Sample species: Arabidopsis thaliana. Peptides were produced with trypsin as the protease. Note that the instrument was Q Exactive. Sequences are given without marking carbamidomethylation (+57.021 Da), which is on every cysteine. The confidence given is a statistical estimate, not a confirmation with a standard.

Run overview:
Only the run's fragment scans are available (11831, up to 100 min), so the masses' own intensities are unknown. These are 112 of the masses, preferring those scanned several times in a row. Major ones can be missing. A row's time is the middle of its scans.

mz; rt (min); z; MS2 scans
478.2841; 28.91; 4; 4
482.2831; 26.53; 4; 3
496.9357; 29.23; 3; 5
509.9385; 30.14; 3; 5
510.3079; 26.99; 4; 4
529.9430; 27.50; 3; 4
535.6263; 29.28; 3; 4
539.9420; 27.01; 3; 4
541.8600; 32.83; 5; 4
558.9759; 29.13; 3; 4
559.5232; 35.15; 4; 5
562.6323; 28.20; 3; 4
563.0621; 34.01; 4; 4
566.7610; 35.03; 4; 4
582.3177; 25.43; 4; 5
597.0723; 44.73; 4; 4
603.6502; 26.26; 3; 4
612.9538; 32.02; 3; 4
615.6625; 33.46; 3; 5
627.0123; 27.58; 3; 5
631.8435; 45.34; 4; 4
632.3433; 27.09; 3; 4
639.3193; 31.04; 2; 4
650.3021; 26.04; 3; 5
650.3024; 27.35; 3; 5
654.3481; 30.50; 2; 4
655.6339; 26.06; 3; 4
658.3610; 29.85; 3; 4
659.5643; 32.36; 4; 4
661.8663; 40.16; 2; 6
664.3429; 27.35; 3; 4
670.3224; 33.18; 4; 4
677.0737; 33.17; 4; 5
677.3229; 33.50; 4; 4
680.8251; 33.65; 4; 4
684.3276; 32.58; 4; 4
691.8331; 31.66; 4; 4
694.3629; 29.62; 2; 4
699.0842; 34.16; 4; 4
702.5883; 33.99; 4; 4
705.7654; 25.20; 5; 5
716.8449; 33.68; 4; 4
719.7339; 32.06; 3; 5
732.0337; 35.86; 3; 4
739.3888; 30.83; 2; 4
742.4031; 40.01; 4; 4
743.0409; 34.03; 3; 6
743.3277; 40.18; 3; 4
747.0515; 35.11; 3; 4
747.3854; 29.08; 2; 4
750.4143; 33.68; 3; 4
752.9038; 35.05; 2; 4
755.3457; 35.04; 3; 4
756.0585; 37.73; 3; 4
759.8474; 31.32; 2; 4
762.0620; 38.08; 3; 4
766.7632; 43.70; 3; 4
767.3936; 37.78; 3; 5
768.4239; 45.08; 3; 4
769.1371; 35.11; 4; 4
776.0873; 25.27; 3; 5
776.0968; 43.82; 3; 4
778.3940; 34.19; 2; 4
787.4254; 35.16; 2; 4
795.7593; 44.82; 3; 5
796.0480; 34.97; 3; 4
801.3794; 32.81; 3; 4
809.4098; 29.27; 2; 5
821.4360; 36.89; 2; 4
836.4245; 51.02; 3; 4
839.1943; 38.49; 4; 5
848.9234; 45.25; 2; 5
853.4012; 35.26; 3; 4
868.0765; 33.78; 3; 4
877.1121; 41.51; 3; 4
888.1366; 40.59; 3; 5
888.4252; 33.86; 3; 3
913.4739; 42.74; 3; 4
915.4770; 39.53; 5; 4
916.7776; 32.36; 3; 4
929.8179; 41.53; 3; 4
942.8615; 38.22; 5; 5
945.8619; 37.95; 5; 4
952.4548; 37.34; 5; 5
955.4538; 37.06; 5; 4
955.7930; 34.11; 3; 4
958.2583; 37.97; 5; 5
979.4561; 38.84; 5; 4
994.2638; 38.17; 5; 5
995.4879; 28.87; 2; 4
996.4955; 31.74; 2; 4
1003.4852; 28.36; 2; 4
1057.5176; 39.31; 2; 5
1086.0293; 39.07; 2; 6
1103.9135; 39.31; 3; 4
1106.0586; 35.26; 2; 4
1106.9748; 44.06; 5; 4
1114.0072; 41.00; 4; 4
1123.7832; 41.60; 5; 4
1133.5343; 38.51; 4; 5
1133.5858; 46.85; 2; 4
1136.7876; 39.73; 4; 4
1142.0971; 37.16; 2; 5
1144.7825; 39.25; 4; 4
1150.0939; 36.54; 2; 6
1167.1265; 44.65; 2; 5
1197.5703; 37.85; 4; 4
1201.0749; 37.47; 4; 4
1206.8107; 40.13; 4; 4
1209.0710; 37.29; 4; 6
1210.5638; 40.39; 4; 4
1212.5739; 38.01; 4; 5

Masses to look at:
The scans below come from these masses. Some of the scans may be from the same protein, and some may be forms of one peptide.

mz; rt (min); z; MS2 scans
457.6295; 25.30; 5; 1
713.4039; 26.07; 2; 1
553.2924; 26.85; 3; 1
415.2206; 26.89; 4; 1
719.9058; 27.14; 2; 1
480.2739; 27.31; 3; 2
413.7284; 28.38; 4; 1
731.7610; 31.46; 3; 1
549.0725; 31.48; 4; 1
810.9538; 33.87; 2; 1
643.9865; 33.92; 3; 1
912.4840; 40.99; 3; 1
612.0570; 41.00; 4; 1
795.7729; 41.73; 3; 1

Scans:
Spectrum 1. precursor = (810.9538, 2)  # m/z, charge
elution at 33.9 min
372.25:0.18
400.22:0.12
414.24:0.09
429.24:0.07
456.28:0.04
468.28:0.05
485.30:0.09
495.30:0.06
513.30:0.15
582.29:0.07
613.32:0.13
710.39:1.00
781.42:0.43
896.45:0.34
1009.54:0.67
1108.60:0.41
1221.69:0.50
Candidate: GVSGVLVLDAPPSGPAGK
Reliability: probable, 90%
Runners-up: none
Peak identities: [(400.22, "b(5)+"), (429.24, "y(5)+"), (495.30, "b(6)-H2O+"), (513.30, "b(6)+"), (710.39, "y(8)+"), (781.42, "y(9)+"), (896.45, "y(10)+"), (1009.54, "y(11)+"), (1108.60, "y(12)+"), (1221.69, "y(13)+")]

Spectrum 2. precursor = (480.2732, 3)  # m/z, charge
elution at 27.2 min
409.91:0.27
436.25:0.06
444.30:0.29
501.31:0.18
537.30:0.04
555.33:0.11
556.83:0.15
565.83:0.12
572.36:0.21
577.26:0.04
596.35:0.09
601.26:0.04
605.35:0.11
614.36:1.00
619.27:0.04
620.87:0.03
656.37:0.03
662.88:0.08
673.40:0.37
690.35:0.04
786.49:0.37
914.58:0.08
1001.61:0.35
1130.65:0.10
Candidate: NPPESKLTQLGVR
Reliability: secure, 99%
Runners-up: none
Peak identities: [(409.91, "y(11)+++"), (444.30, "y(4)+"), (501.31, "y(9)++"), (555.33, "y(5)-NH3+"), (556.83, "y(10)-H2O++"), (565.83, "y(10)++"), (572.36, "y(5)+"), (605.35, "y(11)-H2O++"), (614.36, "y(11)++"), (656.37, "y(6)-NH3+"), (662.88, "y(12)++"), (673.40, "y(6)+"), (786.49, "y(7)+"), (914.58, "y(8)+"), (1001.61, "y(9)+"), (1130.65, "y(10)+")]

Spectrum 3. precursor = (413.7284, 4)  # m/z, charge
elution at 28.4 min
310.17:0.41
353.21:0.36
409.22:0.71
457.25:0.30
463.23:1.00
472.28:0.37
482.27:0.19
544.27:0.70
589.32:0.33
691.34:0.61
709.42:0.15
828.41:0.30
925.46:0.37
Candidate: EKIEKVPHFSFYK
Reliability: probable, 90%
Runners-up: none
Peak identities: [(353.21, "b(3)-H2O+"), (409.22, "p-H2O++++"), (457.25, "y(3)+"), (463.23, "y(7)++"), (472.28, "b(8)-H2O++"), (482.27, "b(4)-H2O+"), (544.27, "y(4)+"), (589.32, "b(10)-H2O++"), (691.34, "y(5)+"), (709.42, "b(6)-H2O+"), (828.41, "y(6)+"), (925.46, "y(7)+")]

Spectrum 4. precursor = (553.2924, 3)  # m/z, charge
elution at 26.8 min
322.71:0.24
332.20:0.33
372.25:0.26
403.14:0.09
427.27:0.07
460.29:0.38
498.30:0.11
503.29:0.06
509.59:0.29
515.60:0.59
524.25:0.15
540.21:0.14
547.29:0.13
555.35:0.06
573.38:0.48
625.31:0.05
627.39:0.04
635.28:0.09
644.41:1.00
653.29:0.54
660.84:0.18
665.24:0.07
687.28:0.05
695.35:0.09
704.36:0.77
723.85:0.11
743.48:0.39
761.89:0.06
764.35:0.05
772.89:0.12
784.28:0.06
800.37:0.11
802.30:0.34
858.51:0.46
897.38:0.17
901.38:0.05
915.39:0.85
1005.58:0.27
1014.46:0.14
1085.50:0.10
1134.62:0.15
Candidate: IHSGEEFDVALKNAK
Reliability: secure, 99%
Runners-up: none
Peak identities: [(322.71, "y(6)++"), (332.20, "y(3)+"), (372.25, "y(7)++"), (427.27, "int ALKN"), (460.29, "y(4)+"), (503.29, "y(9)++"), (515.60, "y(14)+++"), (524.25, "b(5)+"), (547.29, "p-H2O+++"), (573.38, "y(5)+"), (627.39, "y(6)-NH3+"), (635.28, "b(6)-H2O+"), (644.41, "y(6)+"), (653.29, "b(6)+"), (660.84, "y(12)++"), (695.35, "y(13)-H2O++"), (704.36, "y(13)++"), (743.48, "y(7)+"), (772.89, "y(14)++"), (800.37, "b(7)+"), (858.51, "y(8)+"), (897.38, "b(8)-H2O+"), (915.39, "b(8)+"), (1005.58, "y(9)+"), (1014.46, "b(9)+"), (1085.50, "b(10)+"), (1134.62, "y(10)+")]

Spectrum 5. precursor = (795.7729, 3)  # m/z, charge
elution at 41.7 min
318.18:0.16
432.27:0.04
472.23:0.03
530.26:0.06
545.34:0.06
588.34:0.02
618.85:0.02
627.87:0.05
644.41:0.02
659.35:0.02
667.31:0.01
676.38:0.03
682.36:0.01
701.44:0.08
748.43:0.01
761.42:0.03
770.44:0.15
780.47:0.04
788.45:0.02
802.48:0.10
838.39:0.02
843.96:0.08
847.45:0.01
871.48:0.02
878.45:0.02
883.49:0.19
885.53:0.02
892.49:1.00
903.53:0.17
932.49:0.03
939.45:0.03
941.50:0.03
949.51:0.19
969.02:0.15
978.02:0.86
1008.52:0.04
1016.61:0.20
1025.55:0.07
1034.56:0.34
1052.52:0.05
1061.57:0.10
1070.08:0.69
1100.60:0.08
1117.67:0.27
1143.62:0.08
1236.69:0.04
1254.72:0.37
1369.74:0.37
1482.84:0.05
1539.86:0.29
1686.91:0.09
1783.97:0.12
Candidate: VFAIGNPFGLDHTLTTGVISGLR
Reliability: secure, 99%
Runners-up: none
Peak identities: [(318.18, "b(3)+"), (530.26, "int PFGLD"), (545.34, "y(5)+"), (618.85, "y(12)-H2O++"), (627.87, "y(12)++"), (644.41, "y(6)+"), (676.38, "y(13)-H2O++"), (682.36, "b(7)-NH3+"), (701.44, "y(7)+"), (761.42, "y(15)-H2O++"), (770.44, "y(15)++"), (802.48, "y(8)+"), (843.96, "y(16)++"), (883.49, "y(17)-H2O++"), (885.53, "y(9)-H2O+"), (892.49, "y(17)++"), (903.53, "y(9)+"), (949.51, "y(18)++"), (969.02, "b(19)-NH3++"), (978.02, "y(19)++"), (1016.61, "y(10)+"), (1025.55, "y(20)-H2O++"), (1034.56, "y(20)++"), (1061.57, "y(21)-NH3++"), (1070.08, "y(21)++"), (1117.67, "y(11)+"), (1143.62, "y(22)++"), (1254.72, "y(12)+"), (1369.74, "y(13)+"), (1482.84, "y(14)+"), (1539.86, "y(15)+"), (1686.91, "y(16)+"), (1783.97, "y(17)+")]

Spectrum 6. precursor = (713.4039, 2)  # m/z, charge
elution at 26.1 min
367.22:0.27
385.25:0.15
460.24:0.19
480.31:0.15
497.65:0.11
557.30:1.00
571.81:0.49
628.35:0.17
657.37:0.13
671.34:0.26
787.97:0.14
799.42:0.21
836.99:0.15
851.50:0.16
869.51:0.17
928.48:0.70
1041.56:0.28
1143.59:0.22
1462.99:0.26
Candidate: LGITIEKNPPESK
Reliability: secure, 99%
Runners-up: none
Peak identities: [(460.24, "y(4)+"), (480.31, "b(5)-H2O+"), (557.30, "y(5)+"), (571.81, "y(10)++"), (628.35, "y(11)++"), (671.34, "y(6)+"), (799.42, "y(7)+"), (851.50, "b(8)-H2O+"), (869.51, "b(8)+"), (928.48, "y(8)+"), (1041.56, "y(9)+")]

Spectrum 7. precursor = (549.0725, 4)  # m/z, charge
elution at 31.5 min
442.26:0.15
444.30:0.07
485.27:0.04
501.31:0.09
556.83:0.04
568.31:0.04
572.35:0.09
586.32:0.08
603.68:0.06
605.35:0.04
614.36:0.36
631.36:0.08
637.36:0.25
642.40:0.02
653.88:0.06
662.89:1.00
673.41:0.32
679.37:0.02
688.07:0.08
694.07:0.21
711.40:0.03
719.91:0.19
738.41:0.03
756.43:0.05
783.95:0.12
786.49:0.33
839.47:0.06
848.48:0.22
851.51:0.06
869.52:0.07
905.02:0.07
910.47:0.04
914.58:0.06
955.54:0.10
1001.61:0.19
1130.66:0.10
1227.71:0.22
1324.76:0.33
Relative to scan 2, the neutral mass is about 754.46 Da heavier. Shared peaks include scan 2's y(6)+, y(7)+, y(8)+, y(9)+, y(9)++, y(10)+, y(11)++ and y(12)++.
Candidate: LGITIEKNPPESKLTQLGVR
Reliability: secure, 99%
Runners-up: none
Peak identities: [(442.26, "y(12)+++"), (444.30, "y(4)+"), (501.31, "y(9)++"), (556.83, "y(10)-H2O++"), (572.35, "y(5)+"), (603.68, "y(16)+++"), (605.35, "y(11)-H2O++"), (614.36, "y(11)++"), (631.36, "b(12)-H2O++"), (637.36, "y(17)+++"), (653.88, "y(12)-H2O++"), (662.89, "y(12)++"), (673.41, "y(6)+"), (694.07, "y(19)+++"), (711.40, "y(13)-NH3++"), (719.91, "y(13)++"), (783.95, "y(14)++"), (786.49, "y(7)+"), (839.47, "y(15)-H2O++"), (848.48, "y(15)++"), (851.51, "b(8)-H2O+"), (869.52, "b(8)+"), (905.02, "y(16)++"), (914.58, "y(8)+"), (955.54, "y(17)++"), (1001.61, "y(9)+"), (1130.66, "y(10)+"), (1227.71, "y(11)+"), (1324.76, "y(12)+")]

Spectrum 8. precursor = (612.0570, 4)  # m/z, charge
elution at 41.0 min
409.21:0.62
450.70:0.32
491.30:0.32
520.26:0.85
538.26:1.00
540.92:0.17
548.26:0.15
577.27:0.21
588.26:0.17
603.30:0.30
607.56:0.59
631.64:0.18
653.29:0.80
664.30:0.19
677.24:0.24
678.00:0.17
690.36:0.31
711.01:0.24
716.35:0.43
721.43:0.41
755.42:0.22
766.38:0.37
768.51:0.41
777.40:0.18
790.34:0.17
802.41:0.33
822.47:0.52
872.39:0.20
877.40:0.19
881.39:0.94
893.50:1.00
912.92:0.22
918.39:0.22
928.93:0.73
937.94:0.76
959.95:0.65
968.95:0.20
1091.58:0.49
Candidate: QGIPLITGRFDSLEQLDEFSR plus an aluminium ion in place of three protons (+23.958 Da), site not determined
Reliability: uncertain, 40%
Runners-up: none
Peak identities: [(409.21, "y(3)+"), (450.70, "y(7)-H2O++"), (491.30, "b(5)-H2O+"), (520.26, "y(4)-H2O+"), (538.26, "y(4)+"), (607.56, "p-H2O++++"), (677.24, "y(5)+"), (716.35, "y(18)+++"), (755.42, "b(14)-H2O++"), (790.34, "y(6)+"), (918.39, "y(7)+"), (959.95, "y(16)-H2O++"), (968.95, "y(16)++")]

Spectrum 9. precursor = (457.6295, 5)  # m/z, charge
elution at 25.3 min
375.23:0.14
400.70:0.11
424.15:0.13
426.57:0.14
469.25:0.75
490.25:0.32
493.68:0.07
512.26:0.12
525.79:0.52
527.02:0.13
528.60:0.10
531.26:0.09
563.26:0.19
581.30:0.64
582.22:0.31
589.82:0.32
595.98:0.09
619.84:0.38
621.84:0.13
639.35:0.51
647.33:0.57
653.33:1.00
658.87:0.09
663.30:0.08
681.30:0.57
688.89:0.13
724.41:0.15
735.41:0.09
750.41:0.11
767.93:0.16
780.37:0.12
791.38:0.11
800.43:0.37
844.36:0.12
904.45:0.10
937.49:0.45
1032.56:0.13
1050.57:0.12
Candidate: YYGDNHSAVVQLHGRPDVEK
Reliability: secure, 99%
Runners-up: none
Peak identities: [(375.23, "y(3)+"), (426.57, "y(11)+++"), (469.25, "y(8)++"), (490.25, "y(4)+"), (525.79, "y(9)++"), (581.30, "y(10)-NH3++"), (589.82, "y(10)++"), (595.98, "y(16)+++"), (639.35, "y(11)++"), (653.33, "y(18)+++"), (688.89, "y(12)++"), (724.41, "y(13)++"), (767.93, "y(14)++"), (800.43, "y(7)+"), (937.49, "y(8)+"), (1032.56, "y(9)-H2O+"), (1050.57, "y(9)+")]

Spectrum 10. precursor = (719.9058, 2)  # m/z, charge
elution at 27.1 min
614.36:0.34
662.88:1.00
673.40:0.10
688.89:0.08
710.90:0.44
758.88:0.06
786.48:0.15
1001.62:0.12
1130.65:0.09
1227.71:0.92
The same neutral mass as scan 2, at another charge and at about the same time. Shared peaks include scan 2's y(6)+, y(7)+, y(9)+, y(10)+, y(11)++ and y(12)++.
Candidate: NPPESKLTQLGVR
Reliability: secure, 99%
Runners-up: none
Peak identities: [(614.36, "y(11)++"), (662.88, "y(12)++"), (673.40, "y(6)+"), (710.90, "p-H2O++"), (786.48, "y(7)+"), (1001.62, "y(9)+"), (1130.65, "y(10)+"), (1227.71, "y(11)+")]

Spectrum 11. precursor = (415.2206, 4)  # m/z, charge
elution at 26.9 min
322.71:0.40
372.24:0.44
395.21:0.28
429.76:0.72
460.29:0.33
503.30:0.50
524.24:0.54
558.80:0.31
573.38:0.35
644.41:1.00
Same neutral mass as scan 4, at another charge and at about the same time. Shared peaks include scan 4's b(5)+, y(4)+, y(5)+, y(6)+, y(6)++, y(7)++ and y(9)++.
Candidate: IHSGEEFDVALKNAK
Reliability: secure, 99%
Runners-up: none
Peak identities: [(322.71, "y(6)++"), (372.24, "y(7)++"), (395.21, "b(4)+"), (429.76, "y(8)++"), (460.29, "y(4)+"), (503.30, "y(9)++"), (524.24, "b(5)+"), (558.80, "y(10)-H2O++"), (573.38, "y(5)+"), (644.41, "y(6)+")]

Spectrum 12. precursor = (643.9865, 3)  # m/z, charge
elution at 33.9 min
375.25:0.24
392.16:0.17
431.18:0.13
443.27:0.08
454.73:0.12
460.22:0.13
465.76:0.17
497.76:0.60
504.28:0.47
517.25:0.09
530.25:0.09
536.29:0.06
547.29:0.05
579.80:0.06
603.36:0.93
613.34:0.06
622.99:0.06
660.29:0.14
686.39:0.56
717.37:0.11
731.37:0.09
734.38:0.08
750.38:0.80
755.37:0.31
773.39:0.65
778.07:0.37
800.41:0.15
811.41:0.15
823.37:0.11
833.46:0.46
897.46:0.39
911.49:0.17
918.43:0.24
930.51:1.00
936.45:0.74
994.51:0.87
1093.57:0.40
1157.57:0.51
Candidate: SDQSNKIYPFM(ox)VELSR
Reliability: secure, 99%
Runners-up: none
Peak identities: [(392.16, "int PFM(ox)"), (460.22, "b(8)-NH3++"), (465.76, "y(8)-CH4SO++"), (497.76, "y(8)++"), (504.28, "y(4)+"), (517.25, "b(9)++"), (603.36, "y(5)+"), (660.29, "b(6)+"), (686.39, "y(6)-CH4SO+"), (750.38, "y(6)+"), (755.37, "b(7)-H2O+"), (773.39, "b(7)+"), (800.41, "y(13)++"), (833.46, "y(7)-CH4SO+"), (897.46, "y(7)+"), (918.43, "b(8)-H2O+"), (930.51, "y(8)-CH4SO+"), (936.45, "b(8)+"), (994.51, "y(8)+"), (1093.57, "y(9)-CH4SO+"), (1157.57, "y(9)+")]

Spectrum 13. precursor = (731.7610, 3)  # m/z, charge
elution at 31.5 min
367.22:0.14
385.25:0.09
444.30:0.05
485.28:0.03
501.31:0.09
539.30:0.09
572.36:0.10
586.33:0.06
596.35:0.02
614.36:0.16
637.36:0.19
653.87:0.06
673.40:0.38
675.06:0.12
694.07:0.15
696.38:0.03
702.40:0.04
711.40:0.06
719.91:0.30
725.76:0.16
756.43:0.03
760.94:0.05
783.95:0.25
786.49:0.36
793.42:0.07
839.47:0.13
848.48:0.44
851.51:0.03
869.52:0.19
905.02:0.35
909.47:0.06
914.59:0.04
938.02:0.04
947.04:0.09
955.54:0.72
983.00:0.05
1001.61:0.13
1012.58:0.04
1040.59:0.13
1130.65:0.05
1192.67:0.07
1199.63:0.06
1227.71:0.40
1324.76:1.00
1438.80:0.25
The same neutral mass as scan 7, at another charge and at about the same time. Shared peaks include that scan's y(12)+, y(13)++, y(14)++, y(15)++, y(16)++, y(17)++, y(17)+++ and y(19)+++.
Candidate: LGITIEKNPPESKLTQLGVR
Reliability: secure, 99%
Runners-up: none
Peak identities: [(385.25, "b(4)+"), (444.30, "y(4)+"), (485.28, "int IEKN"), (501.31, "y(9)++"), (572.36, "y(5)+"), (614.36, "y(11)++"), (637.36, "y(17)+++"), (653.87, "y(12)-H2O++"), (673.40, "y(6)+"), (675.06, "y(18)+++"), (694.07, "y(19)+++"), (711.40, "y(13)-NH3++"), (719.91, "y(13)++"), (725.76, "p-H2O+++"), (760.94, "b(14)++"), (783.95, "y(14)++"), (786.49, "y(7)+"), (839.47, "y(15)-H2O++"), (848.48, "y(15)++"), (851.51, "b(8)-H2O+"), (869.52, "b(8)+"), (905.02, "y(16)++"), (914.59, "y(8)+"), (947.04, "y(17)-NH3++"), (955.54, "y(17)++"), (1001.61, "y(9)+"), (1040.59, "y(19)++"), (1130.65, "y(10)+"), (1192.67, "b(11)+"), (1227.71, "y(11)+"), (1324.76, "y(12)+"), (1438.80, "y(13)+")]

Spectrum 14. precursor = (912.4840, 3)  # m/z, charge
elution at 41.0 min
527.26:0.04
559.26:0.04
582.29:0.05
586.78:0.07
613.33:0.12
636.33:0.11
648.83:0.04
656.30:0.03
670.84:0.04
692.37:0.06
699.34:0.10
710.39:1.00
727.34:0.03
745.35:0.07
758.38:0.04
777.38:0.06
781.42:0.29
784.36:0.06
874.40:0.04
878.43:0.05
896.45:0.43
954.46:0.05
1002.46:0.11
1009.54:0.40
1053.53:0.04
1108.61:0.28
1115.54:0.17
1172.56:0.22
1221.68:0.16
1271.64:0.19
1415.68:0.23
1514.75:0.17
Relative to scan 1, the neutral mass is about 1114.54 Da heavier. Shared peaks include that scan's y(8)+, y(9)+, y(10)+, y(11)+, y(12)+ and y(13)+. Shifted by that mass: that scan's b(5)+ to 1514.75 (b(15)+ here).
Candidate: FAPDQSVEQLGVSGVLVLDAPPSGPAGK
Reliability: secure, 99%
Runners-up: none
Peak identities: [(559.26, "b(5)+"), (613.33, "y(7)+"), (692.37, "y(8)-H2O+"), (710.39, "y(8)+"), (727.34, "b(7)-H2O+"), (745.35, "b(7)+"), (781.42, "y(9)+"), (874.40, "b(8)+"), (878.43, "y(10)-H2O+"), (896.45, "y(10)+"), (1002.46, "b(9)+"), (1009.54, "y(11)+"), (1108.61, "y(12)+"), (1115.54, "b(10)+"), (1172.56, "b(11)+"), (1221.68, "y(13)+"), (1271.64, "b(12)+"), (1415.68, "b(14)+"), (1514.75, "b(15)+")]

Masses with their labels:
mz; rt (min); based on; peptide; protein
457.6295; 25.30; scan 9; YYGDNHSAVVQLHGRPDVEK; CDSP32
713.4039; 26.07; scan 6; LGITIEKNPPESK; (S)-ureidoglycine aminohydrolase cupin domain-containing protein (A0A654FMZ3)
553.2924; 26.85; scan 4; IHSGEEFDVALKNAK; CDSP32
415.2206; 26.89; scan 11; IHSGEEFDVALKNAK; CDSP32
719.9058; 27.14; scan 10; NPPESKLTQLGVR; (S)-ureidoglycine aminohydrolase cupin domain-containing protein (A0A654FMZ3)
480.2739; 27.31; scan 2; NPPESKLTQLGVR; (S)-ureidoglycine aminohydrolase cupin domain-containing protein (A0A654FMZ3)
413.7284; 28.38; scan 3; EKIEKVPHFSFYK; CDSP32
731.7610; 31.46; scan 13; LGITIEKNPPESKLTQLGVR; (S)-ureidoglycine aminohydrolase cupin domain-containing protein (A0A654FMZ3)
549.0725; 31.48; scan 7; LGITIEKNPPESKLTQLGVR; (S)-ureidoglycine aminohydrolase cupin domain-containing protein (A0A654FMZ3)
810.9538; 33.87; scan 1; GVSGVLVLDAPPSGPAGK; DEGP1
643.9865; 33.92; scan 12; SDQSNKIYPFM(ox)VELSR; CDSP32
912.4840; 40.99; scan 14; FAPDQSVEQLGVSGVLVLDAPPSGPAGK; DEGP1
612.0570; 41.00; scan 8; QGIPLITGRFDSLEQLDEFSR, carrying an aluminium ion in place of three protons (+23.958 Da) at an undetermined site (only a guess); psbE, if the peptide is right
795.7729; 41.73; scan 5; VFAIGNPFGLDHTLTTGVISGLR; DEGP1

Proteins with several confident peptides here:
- Scans 1, 5 and 14: 3 peptides of Protease Do-like 1, chloroplastic (DEGP1, O22609). These scans cover residues 233-255 and 341-368 of its 439 residues.
- Scans 2, 6, 7, 10 and 13: 3 peptides of (S)-ureidoglycine aminohydrolase cupin domain-containing protein (AN1_LOCUS17616, A0A654FMZ3). These scans cover residues 46-65 of its 136 residues.
- Scans 3, 4, 9, 11 and 12: 4 peptides of Thioredoxin-like protein CDSP32, chloroplastic (CDSP32, Q9SGS4). These scans cover residues 78-92, 105-120, 145-157 and 179-198 of its 302 residues.